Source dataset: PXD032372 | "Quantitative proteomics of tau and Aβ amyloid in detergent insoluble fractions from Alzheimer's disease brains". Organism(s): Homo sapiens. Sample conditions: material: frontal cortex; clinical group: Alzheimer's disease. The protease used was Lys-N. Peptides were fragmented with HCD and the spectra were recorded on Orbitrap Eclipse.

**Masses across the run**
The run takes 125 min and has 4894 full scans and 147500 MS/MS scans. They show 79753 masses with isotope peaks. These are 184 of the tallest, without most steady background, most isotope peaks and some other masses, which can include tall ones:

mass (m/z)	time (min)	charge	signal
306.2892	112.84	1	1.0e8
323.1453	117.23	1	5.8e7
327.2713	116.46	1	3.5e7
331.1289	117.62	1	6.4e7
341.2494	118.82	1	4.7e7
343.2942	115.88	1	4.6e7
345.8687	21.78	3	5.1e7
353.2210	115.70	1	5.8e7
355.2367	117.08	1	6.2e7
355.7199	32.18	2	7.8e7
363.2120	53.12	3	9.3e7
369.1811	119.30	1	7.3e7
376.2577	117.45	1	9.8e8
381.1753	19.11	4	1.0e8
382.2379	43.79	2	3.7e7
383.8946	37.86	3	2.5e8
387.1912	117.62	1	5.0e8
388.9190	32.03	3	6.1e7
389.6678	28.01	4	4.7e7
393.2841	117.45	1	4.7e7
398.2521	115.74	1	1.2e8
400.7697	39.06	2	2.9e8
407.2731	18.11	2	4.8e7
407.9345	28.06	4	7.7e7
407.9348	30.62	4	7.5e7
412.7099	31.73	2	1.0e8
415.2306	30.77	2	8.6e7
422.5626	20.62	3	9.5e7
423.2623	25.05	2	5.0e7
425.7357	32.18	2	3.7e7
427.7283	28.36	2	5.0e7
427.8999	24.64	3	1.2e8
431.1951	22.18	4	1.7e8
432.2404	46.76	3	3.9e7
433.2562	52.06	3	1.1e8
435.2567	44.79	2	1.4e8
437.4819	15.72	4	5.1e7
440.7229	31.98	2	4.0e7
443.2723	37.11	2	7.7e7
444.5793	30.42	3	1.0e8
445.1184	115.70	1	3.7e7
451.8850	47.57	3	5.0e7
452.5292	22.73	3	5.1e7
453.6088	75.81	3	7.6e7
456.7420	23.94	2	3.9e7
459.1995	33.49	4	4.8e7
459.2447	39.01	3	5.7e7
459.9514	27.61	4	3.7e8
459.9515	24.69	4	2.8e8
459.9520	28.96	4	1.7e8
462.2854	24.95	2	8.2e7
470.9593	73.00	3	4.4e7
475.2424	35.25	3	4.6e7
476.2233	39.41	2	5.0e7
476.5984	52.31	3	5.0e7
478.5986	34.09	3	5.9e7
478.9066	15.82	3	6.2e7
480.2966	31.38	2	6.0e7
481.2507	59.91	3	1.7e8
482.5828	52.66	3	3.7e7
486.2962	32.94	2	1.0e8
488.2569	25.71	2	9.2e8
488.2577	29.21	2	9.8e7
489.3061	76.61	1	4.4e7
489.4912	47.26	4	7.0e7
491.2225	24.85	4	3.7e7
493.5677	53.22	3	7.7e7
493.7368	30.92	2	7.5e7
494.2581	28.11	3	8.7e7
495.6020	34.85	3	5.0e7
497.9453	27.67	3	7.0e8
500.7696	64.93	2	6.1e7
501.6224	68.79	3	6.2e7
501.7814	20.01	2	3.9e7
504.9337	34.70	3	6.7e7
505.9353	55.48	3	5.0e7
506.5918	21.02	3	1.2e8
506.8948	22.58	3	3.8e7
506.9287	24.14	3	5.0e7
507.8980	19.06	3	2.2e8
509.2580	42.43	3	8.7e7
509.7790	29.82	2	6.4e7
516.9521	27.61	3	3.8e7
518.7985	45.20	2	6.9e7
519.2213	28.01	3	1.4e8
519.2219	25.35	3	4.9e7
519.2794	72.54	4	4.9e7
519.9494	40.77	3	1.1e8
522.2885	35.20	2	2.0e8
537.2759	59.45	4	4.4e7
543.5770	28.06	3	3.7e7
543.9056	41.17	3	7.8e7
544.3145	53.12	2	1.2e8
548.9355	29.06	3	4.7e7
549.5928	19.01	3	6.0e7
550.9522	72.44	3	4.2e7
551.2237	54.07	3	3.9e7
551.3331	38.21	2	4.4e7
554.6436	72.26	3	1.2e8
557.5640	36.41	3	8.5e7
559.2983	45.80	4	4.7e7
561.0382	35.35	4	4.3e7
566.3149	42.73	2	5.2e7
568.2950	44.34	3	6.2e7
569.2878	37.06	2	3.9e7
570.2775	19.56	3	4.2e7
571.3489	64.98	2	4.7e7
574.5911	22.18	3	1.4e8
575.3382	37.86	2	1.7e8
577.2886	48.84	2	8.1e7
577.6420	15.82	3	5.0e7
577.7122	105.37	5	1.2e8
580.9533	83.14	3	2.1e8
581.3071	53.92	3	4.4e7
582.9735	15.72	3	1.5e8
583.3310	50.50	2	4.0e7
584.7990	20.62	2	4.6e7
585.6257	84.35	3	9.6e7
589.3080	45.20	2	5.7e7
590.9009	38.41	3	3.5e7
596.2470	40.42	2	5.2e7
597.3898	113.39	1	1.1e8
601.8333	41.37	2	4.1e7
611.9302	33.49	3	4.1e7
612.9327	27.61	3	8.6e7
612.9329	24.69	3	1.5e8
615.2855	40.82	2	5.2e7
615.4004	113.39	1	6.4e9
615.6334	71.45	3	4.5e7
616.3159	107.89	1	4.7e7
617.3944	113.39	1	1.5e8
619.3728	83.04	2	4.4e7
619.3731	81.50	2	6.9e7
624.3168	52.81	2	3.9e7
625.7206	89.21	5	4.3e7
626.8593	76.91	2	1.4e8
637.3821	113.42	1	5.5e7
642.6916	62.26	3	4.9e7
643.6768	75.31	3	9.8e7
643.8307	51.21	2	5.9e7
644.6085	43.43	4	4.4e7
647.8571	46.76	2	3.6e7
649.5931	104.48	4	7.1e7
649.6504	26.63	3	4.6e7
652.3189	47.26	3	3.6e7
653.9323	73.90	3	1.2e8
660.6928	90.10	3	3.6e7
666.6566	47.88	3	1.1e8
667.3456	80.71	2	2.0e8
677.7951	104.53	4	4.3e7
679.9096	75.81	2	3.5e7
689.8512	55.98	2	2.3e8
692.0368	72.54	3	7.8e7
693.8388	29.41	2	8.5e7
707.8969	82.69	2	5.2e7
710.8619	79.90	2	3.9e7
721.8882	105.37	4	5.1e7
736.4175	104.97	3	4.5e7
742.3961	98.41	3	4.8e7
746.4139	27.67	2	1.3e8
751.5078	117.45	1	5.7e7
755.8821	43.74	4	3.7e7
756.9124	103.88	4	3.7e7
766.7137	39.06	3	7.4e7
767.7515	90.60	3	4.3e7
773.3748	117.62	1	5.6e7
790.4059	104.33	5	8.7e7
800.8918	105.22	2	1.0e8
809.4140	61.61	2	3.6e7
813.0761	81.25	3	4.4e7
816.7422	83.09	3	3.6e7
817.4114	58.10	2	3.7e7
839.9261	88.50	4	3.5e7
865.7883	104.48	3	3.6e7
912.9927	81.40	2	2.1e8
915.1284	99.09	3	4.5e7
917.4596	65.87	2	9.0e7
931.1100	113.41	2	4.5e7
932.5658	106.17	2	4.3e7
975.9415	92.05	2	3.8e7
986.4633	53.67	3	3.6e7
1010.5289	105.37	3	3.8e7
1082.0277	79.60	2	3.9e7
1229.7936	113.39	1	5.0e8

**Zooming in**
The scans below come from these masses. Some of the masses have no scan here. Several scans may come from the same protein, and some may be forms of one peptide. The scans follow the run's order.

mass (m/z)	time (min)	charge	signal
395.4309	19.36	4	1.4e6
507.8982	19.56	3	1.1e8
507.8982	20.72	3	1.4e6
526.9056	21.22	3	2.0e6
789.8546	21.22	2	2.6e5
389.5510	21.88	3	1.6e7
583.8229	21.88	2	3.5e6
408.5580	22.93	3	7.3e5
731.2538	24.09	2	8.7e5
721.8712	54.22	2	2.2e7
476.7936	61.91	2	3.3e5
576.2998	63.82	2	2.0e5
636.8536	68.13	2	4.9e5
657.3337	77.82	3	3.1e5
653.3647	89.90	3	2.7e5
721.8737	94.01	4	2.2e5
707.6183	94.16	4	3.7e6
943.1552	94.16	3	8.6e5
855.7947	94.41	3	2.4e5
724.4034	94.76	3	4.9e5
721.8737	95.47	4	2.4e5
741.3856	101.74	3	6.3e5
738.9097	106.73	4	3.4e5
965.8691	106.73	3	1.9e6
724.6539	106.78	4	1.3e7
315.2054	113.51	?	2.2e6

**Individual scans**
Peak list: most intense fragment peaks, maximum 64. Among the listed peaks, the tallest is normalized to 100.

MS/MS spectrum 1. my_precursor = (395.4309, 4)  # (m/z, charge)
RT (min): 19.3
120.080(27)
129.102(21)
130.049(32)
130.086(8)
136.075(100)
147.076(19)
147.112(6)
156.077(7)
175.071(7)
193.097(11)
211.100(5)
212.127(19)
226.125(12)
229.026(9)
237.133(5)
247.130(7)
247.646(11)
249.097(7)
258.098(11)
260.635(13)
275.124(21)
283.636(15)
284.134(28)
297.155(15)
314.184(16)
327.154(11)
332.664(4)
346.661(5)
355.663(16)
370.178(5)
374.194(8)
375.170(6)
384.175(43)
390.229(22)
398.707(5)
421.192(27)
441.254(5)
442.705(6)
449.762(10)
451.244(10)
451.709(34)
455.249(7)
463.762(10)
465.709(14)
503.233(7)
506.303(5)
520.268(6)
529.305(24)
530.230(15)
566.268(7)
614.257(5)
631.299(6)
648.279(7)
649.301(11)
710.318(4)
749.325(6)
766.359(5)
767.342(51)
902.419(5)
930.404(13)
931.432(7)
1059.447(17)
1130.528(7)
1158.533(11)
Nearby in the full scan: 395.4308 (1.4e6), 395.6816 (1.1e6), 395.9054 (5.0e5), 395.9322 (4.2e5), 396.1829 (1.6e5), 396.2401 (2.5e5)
Peak labels: 136.075: imm(Y), 375.170: b7-H2O 2+, 384.175: b7 2+, 465.709: b8 2+, 520.268: y5, 530.230: b9 2+, 631.299: y6-H2O, 749.325: b7-H2O, 767.342: b7, 930.404: b8, 1059.447: b9
Proposed sequence: NGEHLESYEAEIST [speculative]

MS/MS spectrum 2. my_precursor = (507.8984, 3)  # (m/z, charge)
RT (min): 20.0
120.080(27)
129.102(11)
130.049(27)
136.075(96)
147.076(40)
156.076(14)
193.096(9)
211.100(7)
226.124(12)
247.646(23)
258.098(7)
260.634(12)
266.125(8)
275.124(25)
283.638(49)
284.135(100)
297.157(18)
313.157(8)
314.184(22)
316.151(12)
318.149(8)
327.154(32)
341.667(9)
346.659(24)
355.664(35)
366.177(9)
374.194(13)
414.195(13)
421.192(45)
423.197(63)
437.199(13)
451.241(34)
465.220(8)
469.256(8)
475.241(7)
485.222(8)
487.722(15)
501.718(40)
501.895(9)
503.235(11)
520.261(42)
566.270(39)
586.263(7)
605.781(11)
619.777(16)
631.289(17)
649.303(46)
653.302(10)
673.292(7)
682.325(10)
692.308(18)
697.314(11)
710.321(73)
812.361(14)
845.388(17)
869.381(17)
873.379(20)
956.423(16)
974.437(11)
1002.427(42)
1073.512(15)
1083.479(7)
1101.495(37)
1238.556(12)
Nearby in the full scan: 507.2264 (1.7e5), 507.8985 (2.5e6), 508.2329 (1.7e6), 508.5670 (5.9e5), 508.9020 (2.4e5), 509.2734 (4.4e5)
Peak labels: no ion series assigned
Proposed sequence: unknown

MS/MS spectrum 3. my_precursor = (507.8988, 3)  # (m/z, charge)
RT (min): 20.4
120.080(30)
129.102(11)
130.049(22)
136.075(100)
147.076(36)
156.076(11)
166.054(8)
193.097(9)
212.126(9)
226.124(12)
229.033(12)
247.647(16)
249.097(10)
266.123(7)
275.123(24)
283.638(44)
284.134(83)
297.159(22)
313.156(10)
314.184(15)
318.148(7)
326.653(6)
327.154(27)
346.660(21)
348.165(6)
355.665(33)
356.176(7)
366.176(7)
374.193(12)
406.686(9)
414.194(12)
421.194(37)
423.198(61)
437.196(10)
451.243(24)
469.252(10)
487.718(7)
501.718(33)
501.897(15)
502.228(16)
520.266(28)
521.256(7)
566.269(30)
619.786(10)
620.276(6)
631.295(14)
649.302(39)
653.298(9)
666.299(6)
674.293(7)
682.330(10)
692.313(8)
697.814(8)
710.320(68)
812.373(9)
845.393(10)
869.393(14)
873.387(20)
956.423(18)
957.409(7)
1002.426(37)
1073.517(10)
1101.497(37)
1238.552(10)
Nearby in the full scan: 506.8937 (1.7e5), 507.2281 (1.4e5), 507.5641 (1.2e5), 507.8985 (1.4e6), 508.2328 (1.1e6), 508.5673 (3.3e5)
Peak labels: no ion series assigned
Proposed sequence: no peptide assigned

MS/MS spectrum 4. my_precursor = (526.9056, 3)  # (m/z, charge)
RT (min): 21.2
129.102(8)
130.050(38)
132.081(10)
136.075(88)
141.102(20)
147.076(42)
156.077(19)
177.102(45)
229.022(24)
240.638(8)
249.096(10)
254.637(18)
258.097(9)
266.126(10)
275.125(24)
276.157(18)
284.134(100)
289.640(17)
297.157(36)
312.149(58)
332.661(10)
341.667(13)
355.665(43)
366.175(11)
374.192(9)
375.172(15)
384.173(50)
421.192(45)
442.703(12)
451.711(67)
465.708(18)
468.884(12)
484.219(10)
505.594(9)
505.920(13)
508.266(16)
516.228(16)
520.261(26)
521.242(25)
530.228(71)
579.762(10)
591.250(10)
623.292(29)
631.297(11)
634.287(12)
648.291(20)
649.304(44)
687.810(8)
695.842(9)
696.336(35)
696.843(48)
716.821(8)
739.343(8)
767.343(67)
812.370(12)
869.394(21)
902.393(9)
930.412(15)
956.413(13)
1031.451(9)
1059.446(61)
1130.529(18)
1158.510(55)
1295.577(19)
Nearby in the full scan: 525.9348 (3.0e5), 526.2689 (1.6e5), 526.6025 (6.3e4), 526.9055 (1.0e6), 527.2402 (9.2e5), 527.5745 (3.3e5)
Peak labels: no ion series assigned
Proposed sequence: no confident match

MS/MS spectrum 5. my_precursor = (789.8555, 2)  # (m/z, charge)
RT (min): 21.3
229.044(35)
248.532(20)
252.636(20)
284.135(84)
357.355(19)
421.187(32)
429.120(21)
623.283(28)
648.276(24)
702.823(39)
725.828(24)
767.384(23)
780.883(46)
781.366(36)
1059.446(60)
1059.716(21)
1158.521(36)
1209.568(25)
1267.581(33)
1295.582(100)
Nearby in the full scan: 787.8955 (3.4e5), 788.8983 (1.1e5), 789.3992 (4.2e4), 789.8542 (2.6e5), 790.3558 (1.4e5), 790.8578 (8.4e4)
Peak labels: no ion series assigned
Proposed sequence: not identified

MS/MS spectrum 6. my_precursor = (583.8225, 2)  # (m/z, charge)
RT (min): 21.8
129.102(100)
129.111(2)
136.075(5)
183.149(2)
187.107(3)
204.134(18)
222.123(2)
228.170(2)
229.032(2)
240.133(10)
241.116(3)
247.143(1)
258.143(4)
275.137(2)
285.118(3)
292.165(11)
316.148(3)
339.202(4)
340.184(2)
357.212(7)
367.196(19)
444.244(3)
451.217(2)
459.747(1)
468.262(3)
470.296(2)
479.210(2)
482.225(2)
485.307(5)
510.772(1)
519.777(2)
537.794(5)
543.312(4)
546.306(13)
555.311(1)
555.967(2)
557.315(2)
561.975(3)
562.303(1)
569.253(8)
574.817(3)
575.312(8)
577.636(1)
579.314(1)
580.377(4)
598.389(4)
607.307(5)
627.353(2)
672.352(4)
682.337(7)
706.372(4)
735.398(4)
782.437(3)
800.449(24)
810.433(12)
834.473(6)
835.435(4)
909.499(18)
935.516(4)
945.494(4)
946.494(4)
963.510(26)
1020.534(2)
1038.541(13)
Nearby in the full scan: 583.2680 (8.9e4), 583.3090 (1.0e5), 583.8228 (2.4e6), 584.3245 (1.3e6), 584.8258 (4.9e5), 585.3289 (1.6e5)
Peak labels: 136.075: imm(Y), 187.107: y2-NH3, 204.134: y2, 228.170: internal-VK, 240.133: b2-H2O, 241.116: b2-NH3, 258.143: b2, 292.165: internal-YK, 316.148: internal-LSD, 339.202: b3-H2O, 340.184: b3-NH3, 357.212: b3, 367.196: y3, 444.244: internal-KLSD, 470.296: internal-EVKL, 479.210: internal-LSDY, 482.225: y4, 485.307: b4, 510.772: y9-H2O 2+, 519.777: y9 2+, 537.794: b9-NH3 2+, 546.306: b9 2+, 569.253: y5, 574.817: parent-H2O 2+, 575.312: parent-NH3 2+, 580.377: b5-H2O, 598.389: b5, 682.337: y6, 782.437: b7-H2O, 800.449: b7, 810.433: y7, 909.499: y8, 935.516: a8, 945.494: b8-H2O, 946.494: b8-H2O isotope, 963.510: b8, 1020.534: y9-H2O, 1038.541: y9
Proposed sequence: KEVKLSDYKG [firm]
Protein: Peroxiredoxin-2 (PRDX2, P32119)

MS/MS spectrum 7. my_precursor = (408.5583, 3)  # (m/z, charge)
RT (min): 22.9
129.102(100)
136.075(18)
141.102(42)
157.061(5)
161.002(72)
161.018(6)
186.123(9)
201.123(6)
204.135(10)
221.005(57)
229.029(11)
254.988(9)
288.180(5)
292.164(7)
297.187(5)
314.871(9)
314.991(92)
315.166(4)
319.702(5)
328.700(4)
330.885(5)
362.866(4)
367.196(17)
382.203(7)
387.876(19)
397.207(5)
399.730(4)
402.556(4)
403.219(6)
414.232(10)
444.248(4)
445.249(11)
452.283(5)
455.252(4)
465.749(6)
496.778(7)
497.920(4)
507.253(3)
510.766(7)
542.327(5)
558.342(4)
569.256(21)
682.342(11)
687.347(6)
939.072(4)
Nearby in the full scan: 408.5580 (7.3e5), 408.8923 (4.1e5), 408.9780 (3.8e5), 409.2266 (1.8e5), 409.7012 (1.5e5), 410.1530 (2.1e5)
Compared with scan 6, the neutral mass is about 57.02 Da heavier. Shared peaks include scan 6's y2, y3, y5 and y6. Shifted by that mass: that scan's b2 to 315.166, b3 to 414.232, b4 to 542.327.
Peak labels: 136.075: imm(Y), 186.123: y2-H2O, 204.135: y2, 315.166: b2, 319.702: b5-NH3 2+, 367.196: y3, 397.207: b3-NH3, 402.556: parent-H2O 3+, 414.232: b3, 455.252: y8 2+, 510.766: b8 2+, 542.327: b4, 569.256: y5, 682.342: y6
Proposed sequence: KE[+57.0215]VKLSDYKG [tentative] or [+57.0215]-KEVKLSDYKG [speculative] or K[+57.0215]EVKLSDYKG [speculative]
Protein: Peroxiredoxin-2 (PRDX2, P32119), if the peptide is right

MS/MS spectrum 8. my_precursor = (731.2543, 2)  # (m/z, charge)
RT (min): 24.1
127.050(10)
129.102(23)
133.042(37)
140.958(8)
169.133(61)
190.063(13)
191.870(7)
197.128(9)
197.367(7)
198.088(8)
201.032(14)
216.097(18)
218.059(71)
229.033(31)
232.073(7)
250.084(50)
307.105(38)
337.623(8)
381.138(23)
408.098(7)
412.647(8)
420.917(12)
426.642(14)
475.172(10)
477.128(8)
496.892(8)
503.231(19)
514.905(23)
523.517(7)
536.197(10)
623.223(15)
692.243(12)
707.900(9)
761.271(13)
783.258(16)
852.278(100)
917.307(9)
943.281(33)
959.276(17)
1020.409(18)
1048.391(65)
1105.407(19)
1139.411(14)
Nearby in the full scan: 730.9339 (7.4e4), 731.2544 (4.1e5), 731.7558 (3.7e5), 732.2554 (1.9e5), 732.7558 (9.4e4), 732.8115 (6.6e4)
Peak labels: 133.042: imm(C(cam)), 536.197: b4, 623.223: b5, 783.258: b6, 943.281: b7, 1139.411: b9
Proposed sequence: KSC[+57.0215]C[+57.0215]SC[+57.0215]C[+57.0215]PVGC[+57.0215]S [good]
Protein: Metallothionein-1F (MT1F, P04733)

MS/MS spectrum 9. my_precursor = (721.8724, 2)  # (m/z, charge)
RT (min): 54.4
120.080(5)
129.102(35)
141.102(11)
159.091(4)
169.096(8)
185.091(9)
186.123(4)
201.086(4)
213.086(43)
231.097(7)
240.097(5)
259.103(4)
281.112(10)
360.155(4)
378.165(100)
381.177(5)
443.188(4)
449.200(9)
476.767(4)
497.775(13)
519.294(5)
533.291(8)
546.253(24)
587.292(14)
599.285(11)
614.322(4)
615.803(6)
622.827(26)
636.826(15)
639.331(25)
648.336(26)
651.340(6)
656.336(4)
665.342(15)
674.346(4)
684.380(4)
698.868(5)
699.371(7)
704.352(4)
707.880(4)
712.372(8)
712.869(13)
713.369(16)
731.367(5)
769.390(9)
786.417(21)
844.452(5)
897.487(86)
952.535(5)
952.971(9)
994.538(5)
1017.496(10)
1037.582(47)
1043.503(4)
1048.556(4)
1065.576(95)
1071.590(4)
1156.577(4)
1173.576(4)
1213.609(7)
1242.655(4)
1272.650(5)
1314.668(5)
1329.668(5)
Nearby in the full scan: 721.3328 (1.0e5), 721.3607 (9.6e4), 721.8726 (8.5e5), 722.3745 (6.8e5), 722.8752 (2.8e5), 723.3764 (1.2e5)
Peak labels: 120.080: imm(F), 141.102: internal-PA-CO, 169.096: internal-PA, 185.091: internal-PD-CO, 186.123: internal-GK, 201.086: b2, 213.086: internal-PD, 240.097: b3-H2O, 259.103: internal-SGN, 281.112: y2, 360.155: y3-H2O, 378.165: y3, 381.177: internal-PAPD, 443.188: b5, 449.200: y4, 497.775: b10 2+, 533.291: b11 2+, 546.253: y5, 599.285: b6, 639.331: b13 2+, 656.336: y6-H2O, 665.342: y13 2+, 674.346: y6, 684.380: a7, 712.372: b7, 712.869: parent-H2O 2+, 713.369: parent-H2O 2+ isotope, 731.367: y7, 769.390: b8, 844.452: y8, 897.487: b9, 994.538: b10, 1037.582: a11, 1048.556: b11-NH3, 1065.576: b11, 1071.590: y10, 1242.655: y12
Proposed sequence: [+42.0106]-ASGNARIGKPAPDF [firm]
Protein: Peroxiredoxin-2 (PRDX2, P32119)

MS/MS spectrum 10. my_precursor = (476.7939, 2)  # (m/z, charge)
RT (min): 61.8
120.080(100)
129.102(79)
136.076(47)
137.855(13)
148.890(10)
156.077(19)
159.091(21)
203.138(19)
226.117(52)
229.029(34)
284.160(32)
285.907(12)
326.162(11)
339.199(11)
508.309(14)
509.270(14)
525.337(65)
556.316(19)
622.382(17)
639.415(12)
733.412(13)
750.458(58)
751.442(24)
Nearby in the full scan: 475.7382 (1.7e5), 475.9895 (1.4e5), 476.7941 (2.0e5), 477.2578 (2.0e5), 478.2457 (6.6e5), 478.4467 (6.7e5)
Peak labels: 203.138: y2, 284.160: internal-PSV, 508.309: b5-NH3, 509.270: internal-PSVPQ, 525.337: b5, 622.382: b6, 733.412: b7-NH3, 750.458: b7
Proposed sequence: KLPSVPQIA [good]
Protein: Rap1 GTPase-activating protein 2 (RAP1GAP2, Q684P5)

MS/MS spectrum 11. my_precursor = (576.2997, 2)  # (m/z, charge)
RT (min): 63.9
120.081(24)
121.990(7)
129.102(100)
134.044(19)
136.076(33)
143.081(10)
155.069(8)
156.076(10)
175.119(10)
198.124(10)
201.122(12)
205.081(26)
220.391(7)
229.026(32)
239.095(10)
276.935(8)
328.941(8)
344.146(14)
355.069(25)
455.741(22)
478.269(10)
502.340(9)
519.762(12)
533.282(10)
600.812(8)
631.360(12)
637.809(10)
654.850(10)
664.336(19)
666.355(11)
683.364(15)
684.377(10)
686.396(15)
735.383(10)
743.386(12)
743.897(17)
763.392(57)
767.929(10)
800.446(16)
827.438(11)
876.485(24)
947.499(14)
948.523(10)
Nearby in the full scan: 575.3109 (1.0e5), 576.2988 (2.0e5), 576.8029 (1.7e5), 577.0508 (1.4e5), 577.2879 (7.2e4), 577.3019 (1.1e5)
Peak labels: 134.044: y1, 136.076: imm(Y), 198.124: b2-H2O, 205.081: y2, 664.336: b6, 763.392: b7, 876.485: b8
Proposed sequence: KSGDLYVLAAD [firm]
Protein: Isoleucine--tRNA ligase, mitochondrial (IARS2, Q9NSE4)

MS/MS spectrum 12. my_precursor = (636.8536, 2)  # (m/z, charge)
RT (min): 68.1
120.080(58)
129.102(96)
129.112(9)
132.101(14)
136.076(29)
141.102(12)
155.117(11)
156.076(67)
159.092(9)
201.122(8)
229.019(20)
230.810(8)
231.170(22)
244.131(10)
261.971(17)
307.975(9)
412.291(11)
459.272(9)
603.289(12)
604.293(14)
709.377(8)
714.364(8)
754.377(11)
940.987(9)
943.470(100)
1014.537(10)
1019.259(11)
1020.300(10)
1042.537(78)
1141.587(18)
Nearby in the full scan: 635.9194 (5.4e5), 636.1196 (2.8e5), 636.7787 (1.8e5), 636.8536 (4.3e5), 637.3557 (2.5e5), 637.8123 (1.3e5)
Peak labels: 132.101: y1, 231.170: y2, 412.291: b4, 709.377: b7-H2O, 714.364: y7-H2O, 943.470: b9, 1014.537: a10, 1042.537: b10
Proposed sequence: KAVLEEGTDVVI [good]
Protein: Isoleucine--tRNA ligase, mitochondrial (IARS2, Q9NSE4)

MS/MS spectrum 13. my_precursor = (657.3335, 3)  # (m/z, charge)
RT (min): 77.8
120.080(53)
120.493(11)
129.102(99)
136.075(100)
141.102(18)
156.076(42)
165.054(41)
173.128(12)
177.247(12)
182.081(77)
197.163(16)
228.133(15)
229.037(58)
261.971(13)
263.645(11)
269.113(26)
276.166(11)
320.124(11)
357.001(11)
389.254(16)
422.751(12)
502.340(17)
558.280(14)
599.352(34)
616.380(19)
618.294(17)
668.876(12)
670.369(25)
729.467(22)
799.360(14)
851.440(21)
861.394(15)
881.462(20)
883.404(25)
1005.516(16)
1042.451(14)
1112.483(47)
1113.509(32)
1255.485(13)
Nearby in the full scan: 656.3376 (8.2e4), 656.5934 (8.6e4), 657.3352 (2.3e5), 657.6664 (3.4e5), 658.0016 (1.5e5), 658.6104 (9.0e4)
Peak labels: 120.080: imm(F), 136.075: imm(Y), 182.081: y1, 228.133: internal-IN, 269.113: y2, 276.166: b2, 389.254: b3, 502.340: b4, 599.352: b5-NH3, 616.380: b5, 670.369: b12-NH3 2+, 729.467: b6, 851.440: b15 2+, 883.404: y7, 1112.483: y10
Proposed sequence: KFLINLEGGDIREESSY [firm]
Protein: Isoleucine--tRNA ligase, mitochondrial (IARS2, Q9NSE4)

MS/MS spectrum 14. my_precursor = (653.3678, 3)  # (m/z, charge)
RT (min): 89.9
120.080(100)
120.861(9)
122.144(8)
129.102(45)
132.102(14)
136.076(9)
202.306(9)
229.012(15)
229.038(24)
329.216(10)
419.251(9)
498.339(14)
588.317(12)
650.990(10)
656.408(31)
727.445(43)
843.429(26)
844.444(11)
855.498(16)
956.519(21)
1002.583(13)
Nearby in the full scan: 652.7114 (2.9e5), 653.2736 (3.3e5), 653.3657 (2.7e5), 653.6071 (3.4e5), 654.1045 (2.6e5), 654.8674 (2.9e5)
Peak labels: 120.080: imm(F), 132.102: y1, 419.251: y8-H2O 2+, 498.339: y4, 588.317: b5, 656.408: y6, 727.445: y7, 843.429: b8, 855.498: y8, 956.519: b9, 1002.583: y9
Proposed sequence: KFTPNPSAIFQASAPRIL [good]
Protein: MAP6 domain-containing protein 1 (MAP6D1, Q9H9H5)

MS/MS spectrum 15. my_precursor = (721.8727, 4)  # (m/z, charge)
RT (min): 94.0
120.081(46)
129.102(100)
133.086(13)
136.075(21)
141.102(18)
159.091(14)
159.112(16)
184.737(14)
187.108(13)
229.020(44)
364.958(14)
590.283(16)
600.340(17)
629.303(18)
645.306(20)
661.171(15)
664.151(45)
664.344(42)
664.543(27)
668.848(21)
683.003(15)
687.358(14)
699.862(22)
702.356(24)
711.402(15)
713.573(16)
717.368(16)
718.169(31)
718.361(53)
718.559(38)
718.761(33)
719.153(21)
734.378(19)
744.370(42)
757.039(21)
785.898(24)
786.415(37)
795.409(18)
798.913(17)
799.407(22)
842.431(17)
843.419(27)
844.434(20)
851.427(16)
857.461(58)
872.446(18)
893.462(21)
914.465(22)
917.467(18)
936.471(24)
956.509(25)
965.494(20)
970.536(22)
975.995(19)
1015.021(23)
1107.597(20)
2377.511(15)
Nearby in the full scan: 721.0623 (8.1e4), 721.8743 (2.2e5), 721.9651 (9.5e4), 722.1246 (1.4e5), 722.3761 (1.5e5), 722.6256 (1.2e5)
Peak labels: 120.081: imm(F), 141.102: b3-H2O 2+, 159.091: imm(W), 600.340: y5, 645.306: b5, 717.368: parent-H2O 4+, 744.370: b6, 785.898: y13 2+, 786.415: y6, 843.419: y14 2+, 857.461: b7, 914.465: b8, 936.471: y16 2+, 970.536: y8, 1107.597: y9
Proposed sequence: KLGC[+57.0215]E[+57.0215]VLGVSVDSQFTHLAWINTPR [speculative]
Protein: Peroxiredoxin-2 (PRDX2, P32119), if the peptide is right

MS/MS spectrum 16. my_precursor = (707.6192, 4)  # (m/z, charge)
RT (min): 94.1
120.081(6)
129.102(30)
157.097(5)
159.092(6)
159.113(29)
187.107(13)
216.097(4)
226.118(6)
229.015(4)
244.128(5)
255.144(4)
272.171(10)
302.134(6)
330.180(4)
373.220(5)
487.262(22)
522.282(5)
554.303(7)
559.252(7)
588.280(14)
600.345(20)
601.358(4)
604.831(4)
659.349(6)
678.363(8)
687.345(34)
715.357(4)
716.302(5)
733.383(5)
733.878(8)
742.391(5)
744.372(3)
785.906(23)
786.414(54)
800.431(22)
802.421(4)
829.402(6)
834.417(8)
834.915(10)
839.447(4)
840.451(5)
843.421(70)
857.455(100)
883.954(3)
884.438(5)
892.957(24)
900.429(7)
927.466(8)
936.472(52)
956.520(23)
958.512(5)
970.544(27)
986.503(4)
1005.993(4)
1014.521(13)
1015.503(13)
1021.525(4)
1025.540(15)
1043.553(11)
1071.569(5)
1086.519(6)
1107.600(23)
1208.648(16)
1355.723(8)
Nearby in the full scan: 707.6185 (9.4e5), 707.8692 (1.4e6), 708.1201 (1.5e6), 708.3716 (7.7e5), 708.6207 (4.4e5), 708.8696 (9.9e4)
Peak labels: 120.081: imm(F), 129.102: internal-GV-CO, 157.097: internal-GV, 159.092: imm(W), 159.113: internal-VS-CO, 187.107: internal-VS, 216.097: internal-SQ, 226.118: internal-GVS-H2O, 244.128: internal-GVS, 255.144: y2-NH3, 272.171: y2, 302.134: internal-SVD, 373.220: y3, 487.262: y4, 522.282: b10 2+, 554.303: y9 2+, 588.280: b5, 600.345: y5, 604.831: y10 2+, 659.349: a6, 678.363: y11 2+, 687.345: b6, 733.383: y12-H2O 2+, 733.878: y12-NH3 2+, 742.391: y12 2+, 785.906: y13 2+, 786.414: y6, 800.431: b7, 834.417: y14-H2O 2+, 834.915: y14-NH3 2+, 839.447: b8-H2O, 843.421: y14 2+, 857.455: b8, 883.954: y15-H2O 2+, 884.438: y15-NH3 2+, 892.957: y15 2+, 927.466: y16-H2O 2+, 936.472: y16 2+, 956.520: b9, 970.544: y8, 1005.993: y18-NH3 2+, 1014.521: y18 2+, 1021.525: b19 2+, 1025.540: b10-H2O, 1043.553: b10, 1107.600: y9, 1208.648: y10, 1355.723: y11
Proposed sequence: KLGC[+57.0215]EVLGVSVDSQFTHLAWINTPR [firm]
Protein: Peroxiredoxin-2 (PRDX2, P32119)

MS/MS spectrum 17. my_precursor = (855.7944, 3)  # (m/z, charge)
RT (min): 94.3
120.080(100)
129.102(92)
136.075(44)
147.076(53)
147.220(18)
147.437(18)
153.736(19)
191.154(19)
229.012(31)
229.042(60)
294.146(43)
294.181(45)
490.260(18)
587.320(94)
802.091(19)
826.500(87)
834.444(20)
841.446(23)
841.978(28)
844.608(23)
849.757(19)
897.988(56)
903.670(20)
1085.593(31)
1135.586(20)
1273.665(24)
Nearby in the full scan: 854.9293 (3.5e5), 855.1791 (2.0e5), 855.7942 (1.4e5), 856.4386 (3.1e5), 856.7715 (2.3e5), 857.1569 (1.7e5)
Peak labels: 120.080: imm(F), 147.076: y1, 294.146: y2, 294.181: internal-PPV, 490.260: y4, 587.320: y5, 841.446: b16 2+, 897.988: b17 2+, 1085.593: b10
Proposed sequence: KVSVTAREDVPTFGPPLPSPPVFQ [good]
Protein: Rap1 GTPase-activating protein 2 (RAP1GAP2, Q684P5)

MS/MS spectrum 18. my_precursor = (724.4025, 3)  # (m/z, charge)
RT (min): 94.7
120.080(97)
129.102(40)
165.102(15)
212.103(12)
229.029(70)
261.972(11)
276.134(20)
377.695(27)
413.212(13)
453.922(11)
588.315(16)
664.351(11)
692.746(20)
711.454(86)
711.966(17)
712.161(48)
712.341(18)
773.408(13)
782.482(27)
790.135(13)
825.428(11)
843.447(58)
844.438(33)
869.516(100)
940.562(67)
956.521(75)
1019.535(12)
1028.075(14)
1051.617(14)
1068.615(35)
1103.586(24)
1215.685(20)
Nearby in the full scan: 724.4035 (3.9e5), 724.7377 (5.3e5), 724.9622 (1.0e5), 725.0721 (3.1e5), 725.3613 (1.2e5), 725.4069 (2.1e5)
Compared with scan 14, the neutral mass is about 213.10 Da heavier. Recurring here: that scan's b5, b8 and b9. Moved by the same mass: scan 14's y4 to 711.454 (y6 here), y6 to 869.516 (y8 here), y7 to 940.562 (y9 here), y8 to 1068.615 (y10 here), y9 to 1215.685 (y11 here).
Peak labels: 120.080: imm(F), 212.103: internal-PN, 276.134: internal-FQ, 377.695: b7-H2O 2+, 413.212: b8-H2O 2+, 588.315: b5, 711.454: y6, 782.482: y7, 825.428: b8-H2O, 843.447: b8, 869.516: y8, 940.562: y9, 956.521: b9, 1068.615: y10, 1103.586: b10, 1215.685: y11
Proposed sequence: KFTPNPSAIFQASAPRILNV [good]
Protein: MAP6 domain-containing protein 1 (MAP6D1, Q9H9H5)

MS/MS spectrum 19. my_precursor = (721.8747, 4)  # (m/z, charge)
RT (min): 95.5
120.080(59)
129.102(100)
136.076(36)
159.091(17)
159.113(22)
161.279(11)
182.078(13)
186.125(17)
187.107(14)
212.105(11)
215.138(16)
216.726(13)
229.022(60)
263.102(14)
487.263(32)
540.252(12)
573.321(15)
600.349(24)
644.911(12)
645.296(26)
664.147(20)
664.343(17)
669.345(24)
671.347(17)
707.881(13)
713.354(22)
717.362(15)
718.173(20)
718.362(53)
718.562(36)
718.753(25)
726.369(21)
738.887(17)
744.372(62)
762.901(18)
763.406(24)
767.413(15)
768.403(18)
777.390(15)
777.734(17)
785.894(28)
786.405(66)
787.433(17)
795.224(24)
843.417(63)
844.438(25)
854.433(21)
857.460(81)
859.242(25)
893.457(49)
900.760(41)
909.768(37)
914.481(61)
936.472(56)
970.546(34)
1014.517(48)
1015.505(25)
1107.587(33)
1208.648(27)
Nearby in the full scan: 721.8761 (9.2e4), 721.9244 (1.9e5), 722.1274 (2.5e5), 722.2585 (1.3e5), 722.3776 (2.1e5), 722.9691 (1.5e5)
Peak labels: 120.080: imm(F), 159.091: imm(W), 487.263: y4, 600.349: y5, 645.296: b5, 717.362: parent-H2O 4+, 726.369: b6-H2O, 744.372: b6, 768.403: y6-H2O, 777.390: y13-NH3 2+, 843.417: y14 2+, 857.460: b7, 914.481: b8, 936.472: y16 2+, 970.546: y8, 1014.517: b18 2+, 1107.587: y9, 1208.648: y10
Proposed sequence: KLGC[+57.0215]E[+57.0215]VLGVSVDSQFTHLAWINTPR [speculative] or [+57.0215]-KLGC[+57.0215]EVLGVSVDSQFTHLAWINTPR [speculative] or K[+57.0215]LGC[+57.0215]EVLGVSVDSQFTHLAWINTPR [speculative]
Protein: Peroxiredoxin-2 (PRDX2, P32119), if the peptide is right

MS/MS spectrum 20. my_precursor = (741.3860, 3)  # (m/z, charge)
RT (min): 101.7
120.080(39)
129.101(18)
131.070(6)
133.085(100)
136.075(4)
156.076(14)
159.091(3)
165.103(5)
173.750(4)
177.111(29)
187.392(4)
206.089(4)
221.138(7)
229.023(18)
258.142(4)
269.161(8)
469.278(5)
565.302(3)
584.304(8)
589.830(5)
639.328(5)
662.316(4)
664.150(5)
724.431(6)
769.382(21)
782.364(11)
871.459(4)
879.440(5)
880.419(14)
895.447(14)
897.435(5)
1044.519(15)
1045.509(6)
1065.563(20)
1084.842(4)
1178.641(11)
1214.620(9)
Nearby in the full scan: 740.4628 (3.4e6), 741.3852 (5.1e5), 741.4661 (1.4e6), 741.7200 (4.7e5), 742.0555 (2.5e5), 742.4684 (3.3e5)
Peak labels: 120.080: imm(F), 156.076: y1, 258.142: b2, 269.161: y2, 469.278: y4, 584.304: y5, 589.830: b12 2+, 769.382: y7, 782.364: b8, 879.440: y8-H2O, 880.419: y8-NH3, 895.447: b9, 897.435: y8, 1044.519: y9, 1065.563: b11, 1178.641: b12, 1214.620: y11
Proposed sequence: KEPAPDSGLLGLFQGQN[+0.9840]SLLH [good]
Protein: Isochorismatase domain-containing protein 2 (ISOC2, Q96AB3)

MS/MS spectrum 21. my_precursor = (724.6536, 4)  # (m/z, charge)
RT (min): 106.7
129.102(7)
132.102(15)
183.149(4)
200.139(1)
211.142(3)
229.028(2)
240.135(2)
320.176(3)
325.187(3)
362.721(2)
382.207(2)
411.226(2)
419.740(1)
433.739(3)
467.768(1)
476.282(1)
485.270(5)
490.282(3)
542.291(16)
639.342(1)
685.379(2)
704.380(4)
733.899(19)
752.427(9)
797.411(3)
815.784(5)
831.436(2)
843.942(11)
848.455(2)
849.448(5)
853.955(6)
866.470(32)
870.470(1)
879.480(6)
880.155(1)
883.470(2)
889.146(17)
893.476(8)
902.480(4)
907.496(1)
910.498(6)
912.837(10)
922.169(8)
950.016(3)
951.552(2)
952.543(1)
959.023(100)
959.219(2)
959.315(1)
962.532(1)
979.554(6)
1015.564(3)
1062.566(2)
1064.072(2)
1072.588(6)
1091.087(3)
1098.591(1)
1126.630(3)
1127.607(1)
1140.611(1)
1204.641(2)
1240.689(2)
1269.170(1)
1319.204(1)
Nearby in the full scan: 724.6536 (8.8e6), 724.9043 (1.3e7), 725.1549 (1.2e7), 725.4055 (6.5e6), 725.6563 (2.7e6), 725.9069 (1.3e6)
Peak labels: 132.102: y1, 183.149: internal-PL-CO, 211.142: internal-PL, 240.135: b2-H2O, 320.176: b7 2+, 325.187: internal-PLN, 382.207: internal-GPLN, 433.739: b9 2+, 485.270: b5, 490.282: b10 2+, 542.291: b6, 639.342: b7, 704.380: y12 2+, 752.427: b8, 797.411: y14 2+, 815.784: b23 3+, 848.455: b9-H2O, 849.448: b9-NH3, 853.955: y15 2+, 866.470: b9, 880.155: y25 3+, 889.146: b25 3+, 910.498: y16 2+, 922.169: b26 3+, 950.016: y17-H2O 2+, 959.023: y17 2+, 962.532: b10-NH3, 979.554: b10, 1015.564: y18 2+, 1064.072: y19-NH3 2+, 1072.588: y19 2+
Proposed sequence: KEGGLGPLNIPLLADVTRRLSEDYGVL [firm]
Protein: Peroxiredoxin-2 (PRDX2, P32119)

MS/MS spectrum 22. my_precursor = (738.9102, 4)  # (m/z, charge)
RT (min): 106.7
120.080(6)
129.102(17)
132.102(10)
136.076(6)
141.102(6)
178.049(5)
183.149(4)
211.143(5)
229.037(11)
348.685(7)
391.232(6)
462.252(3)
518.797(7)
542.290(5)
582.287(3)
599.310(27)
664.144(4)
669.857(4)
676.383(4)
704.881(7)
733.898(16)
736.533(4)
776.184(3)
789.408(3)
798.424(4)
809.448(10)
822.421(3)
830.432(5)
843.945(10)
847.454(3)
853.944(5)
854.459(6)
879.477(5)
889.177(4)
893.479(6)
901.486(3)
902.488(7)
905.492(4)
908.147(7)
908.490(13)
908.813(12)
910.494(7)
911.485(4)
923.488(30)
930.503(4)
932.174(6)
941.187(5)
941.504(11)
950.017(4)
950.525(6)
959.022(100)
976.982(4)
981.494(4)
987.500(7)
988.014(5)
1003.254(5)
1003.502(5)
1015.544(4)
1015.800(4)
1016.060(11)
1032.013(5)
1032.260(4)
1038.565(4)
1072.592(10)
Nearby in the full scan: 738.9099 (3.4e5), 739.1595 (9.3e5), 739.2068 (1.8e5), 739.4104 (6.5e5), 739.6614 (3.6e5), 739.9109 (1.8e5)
Peak labels: 132.102: y1, 136.076: imm(Y), 183.149: internal-PL-CO, 211.143: internal-PL, 348.685: b7 2+, 462.252: b9 2+, 518.797: b10 2+, 542.290: b5, 582.287: b6-NH3, 599.310: b6, 809.448: b8, 853.944: y15 2+, 901.486: y16-H2O 2+, 905.492: b9-H2O, 908.147: b25 3+, 910.494: y16 2+, 923.488: b9, 941.187: b26 3+, 950.017: y17-H2O 2+, 950.525: y17-NH3 2+, 959.022: y17 2+, 1072.592: y19 2+
Proposed sequence: KE[+57.0215]GGLGPLNIPLLADVTRRLSEDYGVL [speculative] or [+57.0215]-KEGGLGPLNIPLLADVTRRLSEDYGVL [speculative]
Protein: Peroxiredoxin-2 (PRDX2, P32119), if the peptide is right

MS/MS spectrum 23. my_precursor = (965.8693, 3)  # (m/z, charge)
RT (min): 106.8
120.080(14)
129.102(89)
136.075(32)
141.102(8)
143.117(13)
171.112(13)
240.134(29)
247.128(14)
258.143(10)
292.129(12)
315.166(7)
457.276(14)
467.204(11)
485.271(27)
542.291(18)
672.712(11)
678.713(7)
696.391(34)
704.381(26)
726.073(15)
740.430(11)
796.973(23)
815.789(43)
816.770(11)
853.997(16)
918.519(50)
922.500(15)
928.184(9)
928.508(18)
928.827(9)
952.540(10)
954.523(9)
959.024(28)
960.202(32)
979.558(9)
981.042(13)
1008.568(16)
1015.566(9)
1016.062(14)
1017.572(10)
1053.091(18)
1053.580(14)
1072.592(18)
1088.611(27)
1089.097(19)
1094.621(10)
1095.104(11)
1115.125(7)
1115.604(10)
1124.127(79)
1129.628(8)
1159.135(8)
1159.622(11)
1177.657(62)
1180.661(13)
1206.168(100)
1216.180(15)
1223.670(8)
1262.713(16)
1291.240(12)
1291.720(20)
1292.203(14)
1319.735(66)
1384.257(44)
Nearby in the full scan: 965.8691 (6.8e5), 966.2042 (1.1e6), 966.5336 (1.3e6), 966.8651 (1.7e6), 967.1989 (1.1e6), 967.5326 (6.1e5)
Same neutral mass as scan 21, in a different charge state and at about the same time. Recurring here: scan 21's b5, b6, b10, y12 2+, y17 2+, y18 2+ and y19 2+.
Peak labels: 136.075: imm(Y), 240.134: b2-H2O, 258.143: b2, 315.166: b3, 457.276: a5, 485.271: b5, 542.291: b6, 704.381: y12 2+, 959.024: y17 2+, 960.202: parent-NH3 3+, 979.558: b10, 1015.566: y18 2+, 1016.062: y18 2+ isotope, 1072.592: y19 2+, 1177.657: y21 2+, 1206.168: y22 2+, 1262.713: y23 2+, 1291.240: y24 2+, 1319.735: y25 2+, 1384.257: y26 2+
Proposed sequence: KEGGLGPLNIPLLADVTRRLSEDYGVL [good]
Protein: Peroxiredoxin-2 (PRDX2, P32119)

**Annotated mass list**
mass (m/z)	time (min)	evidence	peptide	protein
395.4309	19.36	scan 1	NGEHLESYEAEIST (only a guess)	-
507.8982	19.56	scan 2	unassigned	-
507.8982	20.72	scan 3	unassigned	-
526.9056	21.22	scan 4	unassigned	-
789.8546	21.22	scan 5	unassigned	-
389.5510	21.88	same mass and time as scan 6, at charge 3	KEVKLSDYKG	PRDX2
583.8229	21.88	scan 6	KEVKLSDYKG	PRDX2
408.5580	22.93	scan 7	KE[+57.0215]VKLSDYKG (uncertain)	PRDX2, if the peptide is right
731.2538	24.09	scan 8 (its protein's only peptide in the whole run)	KSC[+57.0215]C[+57.0215]SC[+57.0215]C[+57.0215]PVGC[+57.0215]S	MT1F (rests on one peptide)
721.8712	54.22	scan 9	[+42.0106]-ASGNARIGKPAPDF	PRDX2
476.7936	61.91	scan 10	KLPSVPQIA	RAP1GAP2
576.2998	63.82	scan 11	KSGDLYVLAAD	IARS2
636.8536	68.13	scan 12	KAVLEEGTDVVI	IARS2
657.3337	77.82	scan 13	KFLINLEGGDIREESSY	IARS2
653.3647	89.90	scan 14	KFTPNPSAIFQASAPRIL	MAP6D1
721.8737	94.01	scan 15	KLGC[+57.0215]E[+57.0215]VLGVSVDSQFTHLAWINTPR (only a guess)	PRDX2, if the peptide is right
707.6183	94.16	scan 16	KLGC[+57.0215]EVLGVSVDSQFTHLAWINTPR	PRDX2
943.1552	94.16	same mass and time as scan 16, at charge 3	KLGC[+57.0215]EVLGVSVDSQFTHLAWINTPR	PRDX2
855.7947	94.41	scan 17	KVSVTAREDVPTFGPPLPSPPVFQ	RAP1GAP2
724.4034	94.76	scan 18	KFTPNPSAIFQASAPRILNV	MAP6D1
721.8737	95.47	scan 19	KLGC[+57.0215]E[+57.0215]VLGVSVDSQFTHLAWINTPR (only a guess)	PRDX2, if the peptide is right
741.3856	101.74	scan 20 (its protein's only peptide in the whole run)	KEPAPDSGLLGLFQGQN[+0.9840]SLLH	ISOC2 (rests on one peptide)
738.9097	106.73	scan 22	KE[+57.0215]GGLGPLNIPLLADVTRRLSEDYGVL (only a guess)	PRDX2, if the peptide is right
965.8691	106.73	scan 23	KEGGLGPLNIPLLADVTRRLSEDYGVL	PRDX2
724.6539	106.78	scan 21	KEGGLGPLNIPLLADVTRRLSEDYGVL	PRDX2
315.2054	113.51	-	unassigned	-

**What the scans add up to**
- Scans 6, 9, 16, 21 and 23: 4 peptides of Peroxiredoxin-2 (PRDX2, P32119). These scans cover residues 2-15, 26-35 and 67-118 of its 198 residues. Scans 7, 15, 19 and 22 may belong here too.
- Scans 10 and 17: 2 peptides of Rap1 GTPase-activating protein 2 (RAP1GAP2, Q684P5). These scans cover residues 216-224 and 400-423 of its 730 residues.
- Scans 11, 12 and 13: 3 peptides of Isoleucine--tRNA ligase, mitochondrial (IARS2, Q9NSE4). These scans cover residues 325-335, 433-444 and 959-975 of its 1012 residues.
- Scans 14 and 18: 2 peptides of MAP6 domain-containing protein 1 (MAP6D1, Q9H9H5). These scans cover residues 180-199 of its 199 residues.